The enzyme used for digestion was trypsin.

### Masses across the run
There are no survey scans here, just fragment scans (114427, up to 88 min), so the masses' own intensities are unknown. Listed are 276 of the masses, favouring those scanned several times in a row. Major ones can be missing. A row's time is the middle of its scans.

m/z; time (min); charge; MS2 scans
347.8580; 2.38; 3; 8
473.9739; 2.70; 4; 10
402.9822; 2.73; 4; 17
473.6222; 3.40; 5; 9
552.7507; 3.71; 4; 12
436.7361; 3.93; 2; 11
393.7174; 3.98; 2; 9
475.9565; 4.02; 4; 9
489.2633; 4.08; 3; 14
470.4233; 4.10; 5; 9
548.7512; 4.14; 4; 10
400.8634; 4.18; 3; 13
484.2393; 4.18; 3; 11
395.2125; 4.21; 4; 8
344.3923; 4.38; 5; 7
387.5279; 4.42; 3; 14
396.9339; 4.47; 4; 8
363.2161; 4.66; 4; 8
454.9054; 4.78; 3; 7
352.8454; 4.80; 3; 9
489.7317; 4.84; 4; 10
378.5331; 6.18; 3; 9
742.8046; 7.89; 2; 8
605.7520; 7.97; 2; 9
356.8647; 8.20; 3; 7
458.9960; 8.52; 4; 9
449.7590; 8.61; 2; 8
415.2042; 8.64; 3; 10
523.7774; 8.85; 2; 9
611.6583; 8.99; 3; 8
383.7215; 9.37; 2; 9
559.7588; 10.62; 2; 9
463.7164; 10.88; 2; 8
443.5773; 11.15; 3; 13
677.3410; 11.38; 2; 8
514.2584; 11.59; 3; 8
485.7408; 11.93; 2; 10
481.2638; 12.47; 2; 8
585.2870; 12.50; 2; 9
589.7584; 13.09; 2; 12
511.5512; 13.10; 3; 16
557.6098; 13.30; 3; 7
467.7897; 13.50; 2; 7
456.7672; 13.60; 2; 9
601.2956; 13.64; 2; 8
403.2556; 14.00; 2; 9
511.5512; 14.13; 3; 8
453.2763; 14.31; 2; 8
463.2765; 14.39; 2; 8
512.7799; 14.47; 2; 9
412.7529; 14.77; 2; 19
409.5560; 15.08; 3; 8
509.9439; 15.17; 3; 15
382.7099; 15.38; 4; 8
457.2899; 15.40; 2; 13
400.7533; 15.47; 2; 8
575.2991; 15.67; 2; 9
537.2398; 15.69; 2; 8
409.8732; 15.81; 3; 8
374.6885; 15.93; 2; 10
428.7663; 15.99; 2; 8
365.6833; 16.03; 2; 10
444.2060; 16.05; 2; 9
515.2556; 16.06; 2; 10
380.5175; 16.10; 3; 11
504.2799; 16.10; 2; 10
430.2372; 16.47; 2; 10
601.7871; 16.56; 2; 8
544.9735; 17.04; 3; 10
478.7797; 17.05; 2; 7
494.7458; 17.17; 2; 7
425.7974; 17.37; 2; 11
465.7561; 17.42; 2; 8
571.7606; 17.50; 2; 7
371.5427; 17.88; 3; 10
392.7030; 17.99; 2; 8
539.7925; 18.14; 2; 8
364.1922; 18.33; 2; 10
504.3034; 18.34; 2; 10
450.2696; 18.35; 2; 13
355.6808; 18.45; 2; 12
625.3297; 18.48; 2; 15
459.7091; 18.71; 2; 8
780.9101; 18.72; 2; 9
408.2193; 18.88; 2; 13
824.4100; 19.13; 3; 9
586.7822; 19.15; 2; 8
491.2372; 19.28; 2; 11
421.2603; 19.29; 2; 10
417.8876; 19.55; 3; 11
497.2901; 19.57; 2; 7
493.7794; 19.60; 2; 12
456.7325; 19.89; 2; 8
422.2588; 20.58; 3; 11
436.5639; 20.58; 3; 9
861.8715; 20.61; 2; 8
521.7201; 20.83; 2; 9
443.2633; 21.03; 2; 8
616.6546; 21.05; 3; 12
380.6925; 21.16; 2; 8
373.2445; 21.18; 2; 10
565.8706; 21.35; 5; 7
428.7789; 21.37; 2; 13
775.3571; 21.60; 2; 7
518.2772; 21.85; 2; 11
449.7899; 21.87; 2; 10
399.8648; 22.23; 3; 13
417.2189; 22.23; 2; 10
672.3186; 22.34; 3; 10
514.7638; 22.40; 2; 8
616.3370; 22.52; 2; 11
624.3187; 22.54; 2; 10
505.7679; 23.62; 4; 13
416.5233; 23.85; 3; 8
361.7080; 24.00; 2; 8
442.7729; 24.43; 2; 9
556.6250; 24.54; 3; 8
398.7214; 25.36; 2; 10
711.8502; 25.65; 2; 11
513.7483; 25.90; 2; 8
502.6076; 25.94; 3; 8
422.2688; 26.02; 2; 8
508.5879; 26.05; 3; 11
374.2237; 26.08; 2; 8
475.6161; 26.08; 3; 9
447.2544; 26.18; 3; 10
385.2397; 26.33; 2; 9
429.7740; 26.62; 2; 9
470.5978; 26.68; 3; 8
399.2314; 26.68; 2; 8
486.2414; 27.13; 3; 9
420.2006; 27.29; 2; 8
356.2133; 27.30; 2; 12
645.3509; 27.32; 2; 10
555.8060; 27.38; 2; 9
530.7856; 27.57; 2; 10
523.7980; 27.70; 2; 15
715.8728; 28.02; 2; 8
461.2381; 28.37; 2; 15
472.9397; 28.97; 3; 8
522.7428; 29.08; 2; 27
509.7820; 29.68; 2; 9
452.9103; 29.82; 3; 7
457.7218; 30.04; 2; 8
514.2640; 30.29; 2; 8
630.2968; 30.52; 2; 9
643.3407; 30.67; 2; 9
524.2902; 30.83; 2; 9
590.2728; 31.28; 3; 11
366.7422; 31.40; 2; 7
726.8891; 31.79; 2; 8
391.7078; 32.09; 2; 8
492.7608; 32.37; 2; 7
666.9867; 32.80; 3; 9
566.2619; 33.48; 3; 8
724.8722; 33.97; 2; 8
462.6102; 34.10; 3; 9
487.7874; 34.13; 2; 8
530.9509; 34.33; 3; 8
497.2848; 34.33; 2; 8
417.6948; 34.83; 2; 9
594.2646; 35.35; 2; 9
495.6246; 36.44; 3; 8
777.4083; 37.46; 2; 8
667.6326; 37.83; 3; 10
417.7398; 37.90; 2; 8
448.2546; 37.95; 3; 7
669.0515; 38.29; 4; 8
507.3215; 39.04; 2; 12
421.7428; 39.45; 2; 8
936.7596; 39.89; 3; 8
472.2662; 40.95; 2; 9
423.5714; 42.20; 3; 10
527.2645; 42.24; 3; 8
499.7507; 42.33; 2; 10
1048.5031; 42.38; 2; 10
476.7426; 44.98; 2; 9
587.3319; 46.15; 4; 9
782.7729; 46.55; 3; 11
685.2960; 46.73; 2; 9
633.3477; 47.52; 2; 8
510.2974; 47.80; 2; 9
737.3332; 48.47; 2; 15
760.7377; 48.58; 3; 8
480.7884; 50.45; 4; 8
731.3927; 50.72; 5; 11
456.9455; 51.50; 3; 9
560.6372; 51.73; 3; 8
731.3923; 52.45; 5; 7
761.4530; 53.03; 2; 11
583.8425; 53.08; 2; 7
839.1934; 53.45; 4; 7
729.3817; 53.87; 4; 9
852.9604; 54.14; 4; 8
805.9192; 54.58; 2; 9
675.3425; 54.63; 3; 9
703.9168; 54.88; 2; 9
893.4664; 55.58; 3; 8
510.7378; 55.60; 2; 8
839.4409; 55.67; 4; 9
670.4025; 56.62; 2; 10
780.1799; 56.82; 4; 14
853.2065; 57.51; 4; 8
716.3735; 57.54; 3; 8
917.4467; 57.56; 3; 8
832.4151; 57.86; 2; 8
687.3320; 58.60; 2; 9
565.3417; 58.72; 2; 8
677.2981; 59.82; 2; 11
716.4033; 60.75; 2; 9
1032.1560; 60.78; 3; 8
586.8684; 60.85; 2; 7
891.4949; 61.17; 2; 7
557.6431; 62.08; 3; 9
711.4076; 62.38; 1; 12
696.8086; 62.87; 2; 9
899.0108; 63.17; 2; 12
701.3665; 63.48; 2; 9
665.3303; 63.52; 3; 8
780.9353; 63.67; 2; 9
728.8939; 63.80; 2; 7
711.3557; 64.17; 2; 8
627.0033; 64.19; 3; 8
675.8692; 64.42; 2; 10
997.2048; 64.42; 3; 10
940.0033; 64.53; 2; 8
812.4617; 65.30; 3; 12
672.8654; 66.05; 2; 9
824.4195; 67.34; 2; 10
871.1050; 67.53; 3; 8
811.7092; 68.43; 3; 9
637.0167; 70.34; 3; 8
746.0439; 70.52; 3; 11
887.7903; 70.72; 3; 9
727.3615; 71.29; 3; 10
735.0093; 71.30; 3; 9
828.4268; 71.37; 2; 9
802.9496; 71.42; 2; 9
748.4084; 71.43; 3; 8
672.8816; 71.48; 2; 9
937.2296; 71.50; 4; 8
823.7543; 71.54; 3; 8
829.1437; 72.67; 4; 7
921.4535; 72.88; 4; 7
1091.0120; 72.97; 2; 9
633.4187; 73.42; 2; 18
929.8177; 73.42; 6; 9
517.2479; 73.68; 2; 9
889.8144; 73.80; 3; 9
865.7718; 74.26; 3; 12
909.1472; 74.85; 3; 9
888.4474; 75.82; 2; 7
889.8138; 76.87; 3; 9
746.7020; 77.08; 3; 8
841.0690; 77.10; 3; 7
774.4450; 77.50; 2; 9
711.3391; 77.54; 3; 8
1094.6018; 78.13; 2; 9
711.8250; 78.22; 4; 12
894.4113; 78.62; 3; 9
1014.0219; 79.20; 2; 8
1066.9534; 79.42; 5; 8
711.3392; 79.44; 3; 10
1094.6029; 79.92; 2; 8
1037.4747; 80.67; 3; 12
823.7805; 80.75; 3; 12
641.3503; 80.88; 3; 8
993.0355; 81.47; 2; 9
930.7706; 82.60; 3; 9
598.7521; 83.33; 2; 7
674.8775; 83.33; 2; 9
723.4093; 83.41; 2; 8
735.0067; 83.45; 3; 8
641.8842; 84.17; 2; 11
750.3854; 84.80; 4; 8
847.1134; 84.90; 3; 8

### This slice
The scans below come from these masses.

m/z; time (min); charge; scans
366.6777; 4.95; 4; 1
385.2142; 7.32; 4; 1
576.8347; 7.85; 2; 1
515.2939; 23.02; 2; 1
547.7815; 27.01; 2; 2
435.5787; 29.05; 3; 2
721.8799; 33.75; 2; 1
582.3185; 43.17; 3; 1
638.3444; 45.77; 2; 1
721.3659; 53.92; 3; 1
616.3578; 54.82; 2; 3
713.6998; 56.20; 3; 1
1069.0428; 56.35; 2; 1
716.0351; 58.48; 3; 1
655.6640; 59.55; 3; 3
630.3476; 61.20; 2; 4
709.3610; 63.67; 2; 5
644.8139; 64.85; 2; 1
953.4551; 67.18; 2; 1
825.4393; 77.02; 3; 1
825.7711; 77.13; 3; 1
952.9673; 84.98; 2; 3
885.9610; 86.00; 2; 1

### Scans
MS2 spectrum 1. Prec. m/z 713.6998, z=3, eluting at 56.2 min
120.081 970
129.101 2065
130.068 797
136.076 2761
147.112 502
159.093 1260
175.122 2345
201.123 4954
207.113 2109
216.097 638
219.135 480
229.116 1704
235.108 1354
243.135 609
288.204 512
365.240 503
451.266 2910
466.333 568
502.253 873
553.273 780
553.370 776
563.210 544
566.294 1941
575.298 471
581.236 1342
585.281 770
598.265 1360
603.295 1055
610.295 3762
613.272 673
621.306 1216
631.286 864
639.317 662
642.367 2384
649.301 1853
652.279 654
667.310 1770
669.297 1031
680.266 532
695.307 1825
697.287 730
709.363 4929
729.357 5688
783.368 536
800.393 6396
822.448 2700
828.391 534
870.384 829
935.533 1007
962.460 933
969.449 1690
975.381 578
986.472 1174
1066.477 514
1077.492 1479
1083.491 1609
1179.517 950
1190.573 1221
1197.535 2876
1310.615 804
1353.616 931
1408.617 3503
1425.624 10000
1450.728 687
Assigned peaks:
y1 +R 175.12
y5 553.27
y6 +G 610.30
y7 +V 709.36
y8 +I 822.45
y9 +L 935.53
b2 +LE 243.14
b8-H2O 870.38
b9-H2O 969.45
imm(F) 120.08
ID: LEENSEVSVSQLIVGSSGFR selected as M+2
Certainty: 0.90

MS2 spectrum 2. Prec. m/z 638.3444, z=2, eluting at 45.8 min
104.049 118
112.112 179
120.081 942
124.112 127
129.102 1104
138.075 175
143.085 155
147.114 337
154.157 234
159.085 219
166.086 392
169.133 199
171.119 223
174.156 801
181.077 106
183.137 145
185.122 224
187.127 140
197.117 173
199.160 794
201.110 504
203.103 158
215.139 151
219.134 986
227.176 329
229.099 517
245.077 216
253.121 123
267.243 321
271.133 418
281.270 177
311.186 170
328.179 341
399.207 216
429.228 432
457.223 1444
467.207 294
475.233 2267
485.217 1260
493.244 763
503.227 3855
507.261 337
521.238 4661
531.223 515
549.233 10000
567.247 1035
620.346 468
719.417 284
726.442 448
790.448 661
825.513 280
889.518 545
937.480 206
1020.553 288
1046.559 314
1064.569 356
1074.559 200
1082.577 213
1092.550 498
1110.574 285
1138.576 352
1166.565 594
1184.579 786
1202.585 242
Assigned peaks:
y1 +K 147.11
y5 507.26
y6 +L 620.35
y7 +V 719.42
y8 +A 790.45
y9 +V 889.52
y10 +M 1020.55
y1-H2O 129.10
ID: ASPMVAVLAAAM[Oxidation]K
Certainty: 0.90

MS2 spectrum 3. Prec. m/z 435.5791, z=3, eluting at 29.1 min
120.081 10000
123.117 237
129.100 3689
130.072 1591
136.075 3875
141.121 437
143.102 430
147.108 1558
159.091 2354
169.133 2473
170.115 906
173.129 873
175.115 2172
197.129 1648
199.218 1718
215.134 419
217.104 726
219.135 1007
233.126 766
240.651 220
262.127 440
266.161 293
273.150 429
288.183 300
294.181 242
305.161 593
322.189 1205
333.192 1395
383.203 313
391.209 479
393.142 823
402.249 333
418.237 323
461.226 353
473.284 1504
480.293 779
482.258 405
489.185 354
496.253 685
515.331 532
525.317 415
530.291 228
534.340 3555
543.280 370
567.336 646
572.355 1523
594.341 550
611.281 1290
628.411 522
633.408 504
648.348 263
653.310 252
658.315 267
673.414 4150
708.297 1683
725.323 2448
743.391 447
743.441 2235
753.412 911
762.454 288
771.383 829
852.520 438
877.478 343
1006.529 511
Assigned peaks:
y2 +FR 322.19
y4 +VL 534.34
y5 +V 633.41
y6 +E 762.45
y7 +D 877.48
y8 +E 1006.53
b5 543.28
b7 +EV 771.38
y2-NH3 305.16
a7 743.39
imm(F) 120.08
ID: LGKEDEVVLFR
Certainty: 0.99

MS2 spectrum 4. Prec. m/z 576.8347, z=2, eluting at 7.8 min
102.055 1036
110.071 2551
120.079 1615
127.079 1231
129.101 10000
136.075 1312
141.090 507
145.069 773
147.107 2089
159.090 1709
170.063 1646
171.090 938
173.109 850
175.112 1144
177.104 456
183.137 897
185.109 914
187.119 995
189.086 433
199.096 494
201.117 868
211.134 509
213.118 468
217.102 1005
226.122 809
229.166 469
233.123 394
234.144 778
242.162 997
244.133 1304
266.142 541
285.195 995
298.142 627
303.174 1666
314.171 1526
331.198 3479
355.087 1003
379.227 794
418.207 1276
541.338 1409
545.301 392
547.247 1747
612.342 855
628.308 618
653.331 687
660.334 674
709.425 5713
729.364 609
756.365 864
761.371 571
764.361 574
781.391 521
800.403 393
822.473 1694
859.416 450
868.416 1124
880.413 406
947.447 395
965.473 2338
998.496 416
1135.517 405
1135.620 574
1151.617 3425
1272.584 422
Assigned peaks:
y2 +SK 234.14
y3 +P 331.20
y5 +PL 541.34
y7 +PA 709.43
b6 612.34
b8 +PL 822.47
y1-H2O 129.10
y3-NH3 314.17
b3-H2O 298.14
ID: DSLKPAPLPSK
Certainty: 0.70

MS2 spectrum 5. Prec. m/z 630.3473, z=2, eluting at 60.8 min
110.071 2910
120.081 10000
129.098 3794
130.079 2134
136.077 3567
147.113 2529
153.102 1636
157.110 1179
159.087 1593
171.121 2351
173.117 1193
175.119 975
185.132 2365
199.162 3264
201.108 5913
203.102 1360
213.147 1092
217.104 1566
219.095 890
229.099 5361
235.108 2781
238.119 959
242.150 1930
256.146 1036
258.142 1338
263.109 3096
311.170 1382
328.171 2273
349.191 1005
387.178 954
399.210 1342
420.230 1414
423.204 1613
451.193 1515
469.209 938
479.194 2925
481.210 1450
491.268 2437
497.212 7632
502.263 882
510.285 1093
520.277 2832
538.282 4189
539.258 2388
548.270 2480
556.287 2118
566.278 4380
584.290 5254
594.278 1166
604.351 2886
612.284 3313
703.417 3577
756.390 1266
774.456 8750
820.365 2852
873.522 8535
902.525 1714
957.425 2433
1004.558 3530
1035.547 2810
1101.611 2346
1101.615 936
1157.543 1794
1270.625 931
Compared with scan 2, the neutral mass is about 15.99 Da lighter. Shared peaks include scan 2's y1. Moved by the same mass: scan 2's y5 to 491.27, y6 to 604.35, y7 to 703.42, y8 to 774.46, y9 to 873.52.
Assigned peaks:
y1 +K 147.11
y3 +AM 349.19
y4 +A 420.23
y5 +A 491.27
y6 +L 604.35
y7 +V 703.42
y8 +A 774.46
y9 +V 873.52
y10 +M 1004.56
y11 +P 1101.62
b3-H2O 238.12
internal PMV 328.17
ID: ASPMVAVLAAAMK
Certainty: 0.99

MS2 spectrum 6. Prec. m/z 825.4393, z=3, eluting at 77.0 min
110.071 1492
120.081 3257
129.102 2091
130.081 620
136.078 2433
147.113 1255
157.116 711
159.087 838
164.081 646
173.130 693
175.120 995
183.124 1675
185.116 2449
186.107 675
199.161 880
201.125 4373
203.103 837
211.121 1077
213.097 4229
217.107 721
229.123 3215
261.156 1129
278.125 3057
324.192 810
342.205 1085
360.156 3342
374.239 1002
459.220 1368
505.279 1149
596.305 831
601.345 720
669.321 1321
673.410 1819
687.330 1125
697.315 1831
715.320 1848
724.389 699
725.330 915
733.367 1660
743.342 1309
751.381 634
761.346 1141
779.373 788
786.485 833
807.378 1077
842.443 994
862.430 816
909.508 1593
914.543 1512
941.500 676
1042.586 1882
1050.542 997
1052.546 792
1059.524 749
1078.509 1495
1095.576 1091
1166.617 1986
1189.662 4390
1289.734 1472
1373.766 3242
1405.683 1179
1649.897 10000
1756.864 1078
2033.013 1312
Assigned peaks:
y1 +K 147.11
y2 +N 261.16
y3 +L 374.24
y4 +M 505.28
y7 +EDI 862.43
y9 +DT 1078.51
y10++ +L 596.31
y12 +DV 1405.68
y15 +THL 1756.86
y17 +YL 2033.01
b2 +EV 229.12
b3 +L 342.21
b18++ 1050.54
y1-H2O 129.10
y5-NH3 601.35
y13-NH3++ 751.38
b3-H2O 324.19
a2 201.13
internal DIM 360.16
imm(H) 110.07
imm(Y) 136.08
ID: EVLVYLTHLDVLDTEDIMLNK selected as M+1
Certainty: 0.99

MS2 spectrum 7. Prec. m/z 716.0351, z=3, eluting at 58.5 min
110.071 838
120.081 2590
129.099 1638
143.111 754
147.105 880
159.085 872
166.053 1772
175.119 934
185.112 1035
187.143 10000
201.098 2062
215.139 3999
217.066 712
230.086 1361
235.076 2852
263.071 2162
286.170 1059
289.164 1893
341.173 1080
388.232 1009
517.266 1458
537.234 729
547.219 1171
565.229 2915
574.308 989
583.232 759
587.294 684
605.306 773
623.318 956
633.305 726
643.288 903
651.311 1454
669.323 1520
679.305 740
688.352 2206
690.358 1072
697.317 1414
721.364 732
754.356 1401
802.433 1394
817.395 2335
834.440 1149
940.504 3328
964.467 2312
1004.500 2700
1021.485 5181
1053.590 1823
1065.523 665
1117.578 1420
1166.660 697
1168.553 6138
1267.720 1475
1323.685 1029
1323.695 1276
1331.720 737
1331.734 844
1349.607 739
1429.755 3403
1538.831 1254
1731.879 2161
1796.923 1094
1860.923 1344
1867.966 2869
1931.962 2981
Assigned peaks:
y1 +R 175.12
y6 754.36
y8 +HL 1004.50
y9 +L 1117.58
y11 +TL 1331.72
y15 1731.88
y16 +E 1860.92
y17 +A 1931.96
b2 +TL 215.14
y6-CH4SO 690.36
y8-CH4SO 940.50
y9-CH4SO 1053.59
y11-CH4SO 1267.72
y14-CH4SO 1538.83
y16-CH4SO 1796.92
y17-CH4SO 1867.97
a2 187.14
imm(H) 110.07
ID: TLAEEGDVTLLHLTM[Oxidation]LSMR
Certainty: 0.50
Close rivals: TLAEEGDVTLLHLTMLSM[Oxidation]R (0.40)
Localization is not certain.

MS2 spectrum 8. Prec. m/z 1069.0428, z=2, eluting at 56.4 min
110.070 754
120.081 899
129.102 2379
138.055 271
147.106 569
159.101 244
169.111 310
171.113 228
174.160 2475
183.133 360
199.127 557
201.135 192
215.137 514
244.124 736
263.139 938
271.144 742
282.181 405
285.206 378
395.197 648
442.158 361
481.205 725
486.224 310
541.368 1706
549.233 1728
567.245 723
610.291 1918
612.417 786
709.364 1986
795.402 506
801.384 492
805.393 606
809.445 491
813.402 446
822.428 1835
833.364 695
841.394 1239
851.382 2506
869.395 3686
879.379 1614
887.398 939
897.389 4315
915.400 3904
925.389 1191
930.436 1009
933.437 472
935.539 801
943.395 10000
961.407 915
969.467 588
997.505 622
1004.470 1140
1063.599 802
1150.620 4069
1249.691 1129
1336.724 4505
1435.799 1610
Assigned peaks:
y6 610.29
y7 +V 709.36
y9 +LI 935.54
y10 +Q 1063.60
y11 +S 1150.62
y12 +V 1249.69
y13 +S 1336.72
y14 +V 1435.80
b4 486.22
b9-H2O 969.47
a2 215.14
imm(F) 120.08
ID: LEENSEVSVSQLIVGSSGFR
Certainty: 0.90

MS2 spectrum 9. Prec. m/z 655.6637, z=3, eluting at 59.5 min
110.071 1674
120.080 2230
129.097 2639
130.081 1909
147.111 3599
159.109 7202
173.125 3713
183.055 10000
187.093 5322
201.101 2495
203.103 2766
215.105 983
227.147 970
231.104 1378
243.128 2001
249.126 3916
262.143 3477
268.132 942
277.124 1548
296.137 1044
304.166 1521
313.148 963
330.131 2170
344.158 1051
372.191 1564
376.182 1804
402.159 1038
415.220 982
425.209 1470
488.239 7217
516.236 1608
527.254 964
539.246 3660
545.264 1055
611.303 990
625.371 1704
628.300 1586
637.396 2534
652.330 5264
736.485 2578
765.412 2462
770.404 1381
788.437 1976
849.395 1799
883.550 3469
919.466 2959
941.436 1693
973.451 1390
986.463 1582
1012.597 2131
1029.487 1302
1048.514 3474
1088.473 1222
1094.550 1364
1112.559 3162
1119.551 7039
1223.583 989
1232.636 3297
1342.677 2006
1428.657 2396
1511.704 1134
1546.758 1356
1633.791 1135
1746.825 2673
Assigned peaks:
y1 +K 147.11
y2 +D 262.14
y3 +N 376.18
y4 +Y 539.25
y5 +L 652.33
y6 +I 765.41
y9 +SNQ 1094.55
y10 +E 1223.58
b5 516.24
y13-H2O 1546.76
b6-H2O 611.30
ID: SVVDDIIESNQILYNDK
Certainty: 0.99

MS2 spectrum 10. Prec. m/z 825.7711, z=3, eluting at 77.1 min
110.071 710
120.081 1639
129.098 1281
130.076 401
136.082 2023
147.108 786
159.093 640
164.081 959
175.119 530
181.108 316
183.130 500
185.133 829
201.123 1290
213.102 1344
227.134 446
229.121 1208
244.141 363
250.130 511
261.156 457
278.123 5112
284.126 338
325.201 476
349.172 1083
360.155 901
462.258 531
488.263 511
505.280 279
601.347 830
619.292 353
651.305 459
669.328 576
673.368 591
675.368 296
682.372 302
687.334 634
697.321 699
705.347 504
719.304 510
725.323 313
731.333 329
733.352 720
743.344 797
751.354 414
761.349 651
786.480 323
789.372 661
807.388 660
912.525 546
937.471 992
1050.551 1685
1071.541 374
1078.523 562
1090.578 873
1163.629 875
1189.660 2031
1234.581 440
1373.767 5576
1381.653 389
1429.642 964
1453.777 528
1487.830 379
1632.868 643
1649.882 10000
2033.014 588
Assigned peaks: no ion series assigned
ID: unassigned

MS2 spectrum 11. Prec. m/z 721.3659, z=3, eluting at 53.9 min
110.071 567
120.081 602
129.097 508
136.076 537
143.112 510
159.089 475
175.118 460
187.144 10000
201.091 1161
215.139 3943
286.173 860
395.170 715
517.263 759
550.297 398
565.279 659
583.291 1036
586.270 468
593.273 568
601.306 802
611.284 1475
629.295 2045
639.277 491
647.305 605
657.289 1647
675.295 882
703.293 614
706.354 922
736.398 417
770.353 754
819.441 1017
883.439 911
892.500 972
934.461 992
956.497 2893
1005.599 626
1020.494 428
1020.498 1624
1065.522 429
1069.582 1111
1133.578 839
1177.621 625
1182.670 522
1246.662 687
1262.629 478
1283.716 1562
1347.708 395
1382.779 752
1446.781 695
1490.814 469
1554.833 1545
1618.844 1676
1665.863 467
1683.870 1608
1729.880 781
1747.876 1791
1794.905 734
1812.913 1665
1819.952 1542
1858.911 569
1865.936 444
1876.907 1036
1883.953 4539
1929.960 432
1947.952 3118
Assigned peaks:
y1 +R 175.12
y6 770.35
y7 +L 883.44
y8 +H 1020.50
y9 +L 1133.58
y10 +L 1246.66
y11 +T 1347.71
y12 +V 1446.78
y14 +GD 1618.84
y15 +E 1747.88
y16 +E 1876.91
y17 +A 1947.95
b2 +TL 215.14
b3 +A 286.17
y6-CH4SO 706.35
y7-CH4SO 819.44
y8-CH4SO 956.50
y9-CH4SO 1069.58
y10-CH4SO 1182.67
y11-CH4SO 1283.72
y12-CH4SO 1382.78
y14-CH4SO 1554.83
y15-CH4SO 1683.87
y15-H2O 1729.88
y16-CH4SO 1812.91
y16-H2O 1858.91
y17-CH4SO 1883.95
y17-H2O 1929.96
a2 187.14
imm(H) 110.07
ID: TLAEEGDVTLLHLTM[Oxidation]LSM[Oxidation]R
Certainty: 0.99

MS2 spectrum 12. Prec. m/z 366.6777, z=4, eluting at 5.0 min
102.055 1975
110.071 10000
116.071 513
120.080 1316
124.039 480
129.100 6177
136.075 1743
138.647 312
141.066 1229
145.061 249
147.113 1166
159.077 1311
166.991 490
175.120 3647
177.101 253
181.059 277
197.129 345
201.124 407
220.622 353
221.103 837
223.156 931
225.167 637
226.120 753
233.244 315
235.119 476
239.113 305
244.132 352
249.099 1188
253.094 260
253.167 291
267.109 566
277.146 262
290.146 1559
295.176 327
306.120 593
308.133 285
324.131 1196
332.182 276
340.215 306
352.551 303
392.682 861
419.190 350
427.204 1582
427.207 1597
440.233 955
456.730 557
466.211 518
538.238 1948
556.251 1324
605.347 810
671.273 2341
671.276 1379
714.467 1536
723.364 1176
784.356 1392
Assigned peaks:
y1 +R 175.12
y2 +D 290.15
y3 +H 427.20
y4 +E 556.25
y5 +D 671.27
y6 +L 784.36
y6++ 392.68
y7++ +K 456.73
b3 +GEH 324.13
y4-H2O 538.24
b3-H2O 306.12
a2 159.08
internal EH-CO 239.11
internal EH-H2O 249.10
internal HD 253.09
internal EH 267.11
imm(E) 102.06
imm(H) 110.07
ID: GEHIDKLDEHDR
Certainty: 0.99

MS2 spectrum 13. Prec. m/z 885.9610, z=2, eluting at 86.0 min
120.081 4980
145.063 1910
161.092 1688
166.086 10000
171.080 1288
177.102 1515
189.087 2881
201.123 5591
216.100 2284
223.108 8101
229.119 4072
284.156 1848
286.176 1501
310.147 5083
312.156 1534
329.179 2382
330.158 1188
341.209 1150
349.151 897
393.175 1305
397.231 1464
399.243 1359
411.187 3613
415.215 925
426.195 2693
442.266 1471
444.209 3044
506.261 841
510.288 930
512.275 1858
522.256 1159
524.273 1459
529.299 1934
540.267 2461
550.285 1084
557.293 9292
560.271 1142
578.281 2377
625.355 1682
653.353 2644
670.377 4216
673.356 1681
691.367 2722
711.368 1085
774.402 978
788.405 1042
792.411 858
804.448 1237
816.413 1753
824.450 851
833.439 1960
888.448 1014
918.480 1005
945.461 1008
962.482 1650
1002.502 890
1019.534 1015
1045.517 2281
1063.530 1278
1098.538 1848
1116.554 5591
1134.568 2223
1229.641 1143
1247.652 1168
Assigned peaks:
y1 +F 166.09
y2 +G 223.11
y4 +TS 411.19
y5 +L 524.27
b2 +DL 229.12
b4 +TN 444.21
b5 +L 557.29
b6 +L 670.38
b7 +Y 833.44
b8 +E 962.48
b9 +T 1063.53
b10 +A 1134.57
b11 +L 1247.65
y4-H2O 393.18
y5-H2O 506.26
b3-H2O 312.16
b4-H2O 426.20
b5-NH3 540.27
b6-NH3 653.35
b7-NH3 816.41
b8-NH3 945.46
b9-H2O 1045.52
b10-H2O 1116.55
b11-H2O 1229.64
a2 201.12
a5 529.30
internal TS-CO 161.09
internal TS 189.09
internal TAL 286.18
internal LTN 329.18
internal LTNL 442.27
imm(F) 120.08
ID: DLTNLLYETALLTSGF
Certainty: 0.99

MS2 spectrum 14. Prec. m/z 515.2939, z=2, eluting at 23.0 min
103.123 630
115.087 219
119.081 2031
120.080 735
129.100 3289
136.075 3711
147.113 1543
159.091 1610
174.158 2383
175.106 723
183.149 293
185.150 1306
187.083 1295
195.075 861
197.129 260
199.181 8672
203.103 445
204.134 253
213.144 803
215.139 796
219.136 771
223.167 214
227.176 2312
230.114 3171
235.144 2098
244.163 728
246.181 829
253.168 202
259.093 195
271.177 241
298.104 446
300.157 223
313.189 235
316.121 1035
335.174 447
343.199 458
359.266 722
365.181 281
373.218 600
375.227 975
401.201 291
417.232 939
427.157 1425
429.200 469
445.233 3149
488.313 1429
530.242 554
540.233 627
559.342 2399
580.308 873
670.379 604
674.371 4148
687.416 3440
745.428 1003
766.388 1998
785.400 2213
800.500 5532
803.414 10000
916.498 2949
Assigned peaks:
y1 +K 147.11
y2 +V 246.18
y3 +L 359.27
y6 +GEE 674.37
y7 +E 803.41
y8 +L 916.50
b2 +LL 227.18
y7-H2O 785.40
a2 199.18
internal LEG 300.16
internal LEGE 429.20
ID: LLEGEELVK
Certainty: 0.99

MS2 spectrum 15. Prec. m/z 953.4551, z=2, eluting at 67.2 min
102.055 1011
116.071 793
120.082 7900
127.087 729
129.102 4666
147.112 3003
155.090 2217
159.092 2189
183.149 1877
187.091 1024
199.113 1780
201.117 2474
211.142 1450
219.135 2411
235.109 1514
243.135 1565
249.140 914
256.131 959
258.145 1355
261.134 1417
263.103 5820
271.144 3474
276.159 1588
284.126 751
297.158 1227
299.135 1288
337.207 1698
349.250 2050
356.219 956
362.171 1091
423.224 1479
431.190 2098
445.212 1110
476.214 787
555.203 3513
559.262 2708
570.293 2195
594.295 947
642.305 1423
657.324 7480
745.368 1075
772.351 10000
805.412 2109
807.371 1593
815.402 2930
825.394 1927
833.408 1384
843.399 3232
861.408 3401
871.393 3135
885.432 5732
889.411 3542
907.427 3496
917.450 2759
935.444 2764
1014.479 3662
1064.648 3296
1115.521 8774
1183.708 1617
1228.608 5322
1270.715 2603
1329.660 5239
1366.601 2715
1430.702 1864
Assigned peaks:
y1 +K 147.11
y2 +E 276.16
y3 +F 423.22
y4 +F 570.29
y5 +S 657.32
y6 +N[Deamidated] 772.35
y7 +L 885.43
y8 +E 1014.48
y9 +T 1115.52
y10 +L 1228.61
y11 +T 1329.66
y12 +T 1430.70
b2 +FD 263.10
b3 +V 362.17
b4 +N 476.21
y1-H2O 129.10
y2-H2O 258.15
a2 235.11
internal EL 243.14
imm(E) 102.06
imm(F) 120.08
ID: FDVNTTLTELN[Deamidated]SFFEK
Certainty: 0.99

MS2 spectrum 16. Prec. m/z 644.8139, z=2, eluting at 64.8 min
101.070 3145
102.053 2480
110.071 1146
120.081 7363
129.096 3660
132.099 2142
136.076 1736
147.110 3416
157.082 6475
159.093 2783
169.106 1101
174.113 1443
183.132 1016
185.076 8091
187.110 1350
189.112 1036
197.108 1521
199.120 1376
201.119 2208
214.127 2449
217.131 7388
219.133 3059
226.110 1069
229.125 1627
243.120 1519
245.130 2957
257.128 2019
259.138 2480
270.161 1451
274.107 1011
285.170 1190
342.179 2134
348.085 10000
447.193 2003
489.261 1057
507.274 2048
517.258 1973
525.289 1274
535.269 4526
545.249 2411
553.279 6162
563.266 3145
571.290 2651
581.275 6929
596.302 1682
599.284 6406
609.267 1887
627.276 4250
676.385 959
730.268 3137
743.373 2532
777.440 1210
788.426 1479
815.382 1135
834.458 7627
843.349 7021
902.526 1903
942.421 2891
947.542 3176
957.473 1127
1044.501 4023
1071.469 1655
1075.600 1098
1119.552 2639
Assigned peaks:
y5 596.30
y6 +F 743.37
y8 +DV 957.47
y9 +S 1044.50
b2 +[Delta:H(2)C(2)]-FA 245.13
b4 +SD 447.19
a2 217.13
imm(F) 120.08
ID: [Delta:H(2)C(2)]-FASDVFSTNFK
Certainty: 0.65

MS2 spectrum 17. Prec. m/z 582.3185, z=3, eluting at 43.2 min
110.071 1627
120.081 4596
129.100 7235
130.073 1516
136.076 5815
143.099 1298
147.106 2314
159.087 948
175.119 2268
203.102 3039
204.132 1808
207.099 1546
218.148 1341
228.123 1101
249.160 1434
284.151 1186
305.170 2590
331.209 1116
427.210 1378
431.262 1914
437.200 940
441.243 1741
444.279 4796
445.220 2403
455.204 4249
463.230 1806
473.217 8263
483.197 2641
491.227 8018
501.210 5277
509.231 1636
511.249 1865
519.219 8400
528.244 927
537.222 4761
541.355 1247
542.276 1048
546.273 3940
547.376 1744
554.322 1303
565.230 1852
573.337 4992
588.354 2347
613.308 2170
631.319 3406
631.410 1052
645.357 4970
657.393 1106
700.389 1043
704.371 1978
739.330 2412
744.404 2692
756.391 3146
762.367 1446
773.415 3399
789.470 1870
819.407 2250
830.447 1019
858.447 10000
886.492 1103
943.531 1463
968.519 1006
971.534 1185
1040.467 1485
Assigned peaks:
y2 +GK 204.13
y5 +GGL 431.26
y7 +VD 645.36
y8 +Q 773.42
y9 +I 886.49
b5 631.32
b6 +L 744.40
b7 +N 858.45
b8 +I 971.53
y8-NH3 756.39
b5-H2O 613.31
a7 830.45
a8 943.53
imm(F) 120.08
ID: ERFPTLNIQVDGGLGK selected as M+1
Certainty: 0.90

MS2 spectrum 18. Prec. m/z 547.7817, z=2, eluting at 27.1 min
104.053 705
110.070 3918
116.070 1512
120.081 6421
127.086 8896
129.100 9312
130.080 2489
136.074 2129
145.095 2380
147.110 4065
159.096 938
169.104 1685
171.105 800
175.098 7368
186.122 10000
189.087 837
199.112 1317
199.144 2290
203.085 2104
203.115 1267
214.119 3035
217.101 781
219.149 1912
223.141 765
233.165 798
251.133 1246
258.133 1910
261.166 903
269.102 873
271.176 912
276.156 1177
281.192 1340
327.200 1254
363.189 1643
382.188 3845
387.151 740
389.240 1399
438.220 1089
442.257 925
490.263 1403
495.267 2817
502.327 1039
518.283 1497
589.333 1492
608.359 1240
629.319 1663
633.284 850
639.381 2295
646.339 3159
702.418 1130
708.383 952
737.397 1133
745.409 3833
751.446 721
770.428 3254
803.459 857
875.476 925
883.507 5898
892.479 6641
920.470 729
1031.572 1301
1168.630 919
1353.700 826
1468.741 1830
Assigned peaks:
y3 +ELK 389.24
y4 +E 518.28
y5 +Q 646.34
y6 +V 745.41
y7 +F 892.48
b2 +AM 203.09
y4-NH3++ 251.13
y5-NH3 629.32
internal QEE 387.15
imm(M) 104.05
imm(F) 120.08
ID: AMFVQEELK
Certainty: 0.99

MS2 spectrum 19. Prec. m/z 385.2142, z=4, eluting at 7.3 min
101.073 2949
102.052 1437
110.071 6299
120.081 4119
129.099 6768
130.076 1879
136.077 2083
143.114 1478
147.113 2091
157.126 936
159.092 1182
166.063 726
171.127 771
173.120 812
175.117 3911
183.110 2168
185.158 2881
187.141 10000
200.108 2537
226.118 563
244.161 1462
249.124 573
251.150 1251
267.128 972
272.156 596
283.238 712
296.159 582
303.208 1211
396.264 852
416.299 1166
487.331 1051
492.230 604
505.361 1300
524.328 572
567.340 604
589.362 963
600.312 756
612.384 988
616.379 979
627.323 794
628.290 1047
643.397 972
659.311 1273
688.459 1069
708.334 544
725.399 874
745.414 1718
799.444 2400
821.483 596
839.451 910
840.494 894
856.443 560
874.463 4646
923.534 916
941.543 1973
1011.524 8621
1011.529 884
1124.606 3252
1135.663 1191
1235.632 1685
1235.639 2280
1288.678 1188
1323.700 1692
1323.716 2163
Assigned peaks:
y1 +R 175.12
y2 +K 303.21
y3 +L 416.30
y4 +A 487.33
y5 +E 616.38
y6 +E 745.41
y7 +E 874.46
y8 +H 1011.52
y9 +I 1124.61
y11 +AQ 1323.70
b11 1235.63
y7-H2O 856.44
y10-NH3 1235.64
a2 187.14
internal IH 251.15
imm(H) 110.07
ID: TIAQIHEEEALKR
Certainty: 0.99

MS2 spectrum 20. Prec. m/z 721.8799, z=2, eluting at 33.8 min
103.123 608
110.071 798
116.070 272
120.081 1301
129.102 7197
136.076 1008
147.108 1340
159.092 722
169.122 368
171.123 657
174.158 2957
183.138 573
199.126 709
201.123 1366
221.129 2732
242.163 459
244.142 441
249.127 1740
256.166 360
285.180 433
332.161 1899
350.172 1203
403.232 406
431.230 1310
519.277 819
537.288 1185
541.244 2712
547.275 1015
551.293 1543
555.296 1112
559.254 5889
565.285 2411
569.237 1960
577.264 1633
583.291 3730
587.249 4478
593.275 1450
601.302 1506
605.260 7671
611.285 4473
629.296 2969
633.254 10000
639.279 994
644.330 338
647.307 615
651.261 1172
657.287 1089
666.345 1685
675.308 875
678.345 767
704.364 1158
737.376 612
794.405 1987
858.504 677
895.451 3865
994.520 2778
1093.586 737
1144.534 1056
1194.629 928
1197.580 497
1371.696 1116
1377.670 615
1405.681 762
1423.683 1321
Assigned peaks:
y6 666.35
y7 +A 737.38
y8 +G 794.41
y9 +T 895.45
y10 +V 994.52
y11 +V 1093.59
y12 +T 1194.63
b2 +TF 249.13
b3 +T 350.17
y1-H2O 129.10
y2-NH3 201.12
b3-H2O 332.16
b4-H2O 431.23
a2 221.13
imm(F) 120.08
imm(Y) 136.08
ID: TFTVVTGAN[Deamidated]GYIAK
Certainty: 0.90

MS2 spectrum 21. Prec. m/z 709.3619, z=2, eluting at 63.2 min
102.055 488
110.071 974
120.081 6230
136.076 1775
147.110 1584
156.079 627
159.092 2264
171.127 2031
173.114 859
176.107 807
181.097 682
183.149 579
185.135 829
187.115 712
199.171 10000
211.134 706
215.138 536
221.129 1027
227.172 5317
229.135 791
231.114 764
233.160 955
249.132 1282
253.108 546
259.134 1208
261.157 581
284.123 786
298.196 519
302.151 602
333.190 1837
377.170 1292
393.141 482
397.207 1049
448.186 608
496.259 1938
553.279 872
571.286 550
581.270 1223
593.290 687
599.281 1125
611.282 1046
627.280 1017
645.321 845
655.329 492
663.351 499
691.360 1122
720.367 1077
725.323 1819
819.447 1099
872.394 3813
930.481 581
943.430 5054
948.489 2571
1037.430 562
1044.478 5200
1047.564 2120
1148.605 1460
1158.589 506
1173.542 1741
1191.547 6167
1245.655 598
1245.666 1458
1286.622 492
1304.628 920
Assigned peaks:
y2 +WK 333.19
y3 +Y 496.26
y4 +D 611.28
y5 +N 725.32
y6 +F 872.39
y7 +A 943.43
y8 +T 1044.48
y9 +F 1191.55
y10 +L 1304.63
b2 +IL 227.17
y9-H2O 1173.54
y10-H2O 1286.62
internal LF 261.16
internal NDY 393.14
imm(F) 120.08
imm(Y) 136.08
imm(W) 159.09
ID: ILFTAFNDYWK
Certainty: 0.99

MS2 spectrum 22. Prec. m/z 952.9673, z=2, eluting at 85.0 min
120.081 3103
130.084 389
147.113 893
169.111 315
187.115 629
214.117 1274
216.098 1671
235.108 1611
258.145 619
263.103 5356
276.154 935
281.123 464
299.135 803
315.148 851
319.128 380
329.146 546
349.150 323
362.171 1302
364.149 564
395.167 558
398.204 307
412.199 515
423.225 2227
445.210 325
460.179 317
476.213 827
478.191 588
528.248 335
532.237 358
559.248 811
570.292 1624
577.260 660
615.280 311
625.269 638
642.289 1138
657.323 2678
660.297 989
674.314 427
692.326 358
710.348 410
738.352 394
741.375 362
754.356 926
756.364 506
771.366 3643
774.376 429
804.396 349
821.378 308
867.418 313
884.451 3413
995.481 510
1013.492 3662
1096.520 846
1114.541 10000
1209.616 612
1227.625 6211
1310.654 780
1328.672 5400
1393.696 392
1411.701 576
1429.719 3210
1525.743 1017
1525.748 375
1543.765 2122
Compared with scan 15, the neutral mass is about 0.98 Da lighter. Recurring here: that scan's b2, b3, b4, y1, y2, y3, y4 and y5. Moved by the same mass: that scan's y6 to 771.37, y7 to 884.45, y8 to 1013.49, y9 to 1114.54, y10 to 1227.63.
Assigned peaks:
y1 +K 147.11
y2 +E 276.15
y3 +F 423.23
y4 +F 570.29
y5 +S 657.32
y6 +N 771.37
y7 +L 884.45
y8 +E 1013.49
y9 +T 1114.54
y10 +L 1227.63
y11 +T 1328.67
y12 +T 1429.72
y13 +N 1543.77
b2 +FD 263.10
b3 +V 362.17
b4 +N 476.21
b5 +T 577.26
y1-NH3 130.08
y2-H2O 258.15
y7-NH3 867.42
y8-H2O 995.48
y10-H2O 1209.62
y11-H2O 1310.65
y12-H2O 1411.70
y13-H2O 1525.75
b5-H2O 559.25
b6-H2O 660.30
a2 235.11
internal VN 214.12
internal NT 216.10
internal DVN 329.15
internal NSF 349.15
imm(F) 120.08
ID: FDVNTTLTELNSFFEK
Certainty: 0.99

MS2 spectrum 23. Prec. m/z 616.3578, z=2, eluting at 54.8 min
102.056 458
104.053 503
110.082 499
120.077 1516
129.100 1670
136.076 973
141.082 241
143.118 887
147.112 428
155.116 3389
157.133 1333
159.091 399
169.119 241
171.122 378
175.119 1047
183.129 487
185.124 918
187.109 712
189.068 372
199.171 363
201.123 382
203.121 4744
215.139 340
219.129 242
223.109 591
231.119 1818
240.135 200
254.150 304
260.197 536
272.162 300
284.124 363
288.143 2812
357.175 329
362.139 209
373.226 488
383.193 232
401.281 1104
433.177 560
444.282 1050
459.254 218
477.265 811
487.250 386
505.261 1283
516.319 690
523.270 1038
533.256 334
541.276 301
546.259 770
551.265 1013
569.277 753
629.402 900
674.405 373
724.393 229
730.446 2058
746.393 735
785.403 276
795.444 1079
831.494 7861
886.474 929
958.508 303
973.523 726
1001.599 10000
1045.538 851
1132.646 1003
Assigned peaks:
y1 +R 175.12
y3 +II 401.28
y4 +D 516.32
y5 +L 629.40
y6 +T 730.45
y7 +T 831.49
y9 +GI 1001.60
y10 +M 1132.65
b2 +VM 231.12
b3 +G 288.14
a2 203.12
internal MG 189.07
internal IT 215.14
imm(M) 104.05
ID: VMGITTLDIIR
Certainty: 0.99
Another precursor seems to contribute: ALSYGFFPSLK, 2+, precursor 615.33. Ions: y1 147.11, y2 260.20, b3 272.16, y4 444.28, y7 795.44, y8 958.51, y9 1045.54

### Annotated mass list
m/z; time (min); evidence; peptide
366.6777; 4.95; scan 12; GEHIDKLDEHDR
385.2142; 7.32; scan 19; TIAQIHEEEALKR
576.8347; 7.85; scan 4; DSLKPAPLPSK (uncertain)
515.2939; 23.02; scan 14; LLEGEELVK
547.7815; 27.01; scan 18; AMFVQEELK
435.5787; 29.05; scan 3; LGKEDEVVLFR
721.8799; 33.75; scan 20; TFTVVTGAN[Deamidated]GYIAK
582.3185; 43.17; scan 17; ERFPTLNIQVDGGLGK selected as M+1
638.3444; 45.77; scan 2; ASPMVAVLAAAM[Oxidation]K
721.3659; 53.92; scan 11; TLAEEGDVTLLHLTM[Oxidation]LSM[Oxidation]R
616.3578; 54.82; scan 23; VMGITTLDIIR
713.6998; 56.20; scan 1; LEENSEVSVSQLIVGSSGFR selected as M+2
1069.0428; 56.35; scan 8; LEENSEVSVSQLIVGSSGFR
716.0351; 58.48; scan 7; TLAEEGDVTLLHLTM[Oxidation]LSMR (site uncertain)
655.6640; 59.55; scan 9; SVVDDIIESNQILYNDK
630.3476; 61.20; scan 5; ASPMVAVLAAAMK
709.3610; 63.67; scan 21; ILFTAFNDYWK
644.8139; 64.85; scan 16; [Delta:H(2)C(2)]-FASDVFSTNFK (uncertain)
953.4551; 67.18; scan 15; FDVNTTLTELN[Deamidated]SFFEK
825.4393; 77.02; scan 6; EVLVYLTHLDVLDTEDIMLNK selected as M+1
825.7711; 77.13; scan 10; unassigned
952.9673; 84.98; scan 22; FDVNTTLTELNSFFEK
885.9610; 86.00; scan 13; DLTNLLYETALLTSGF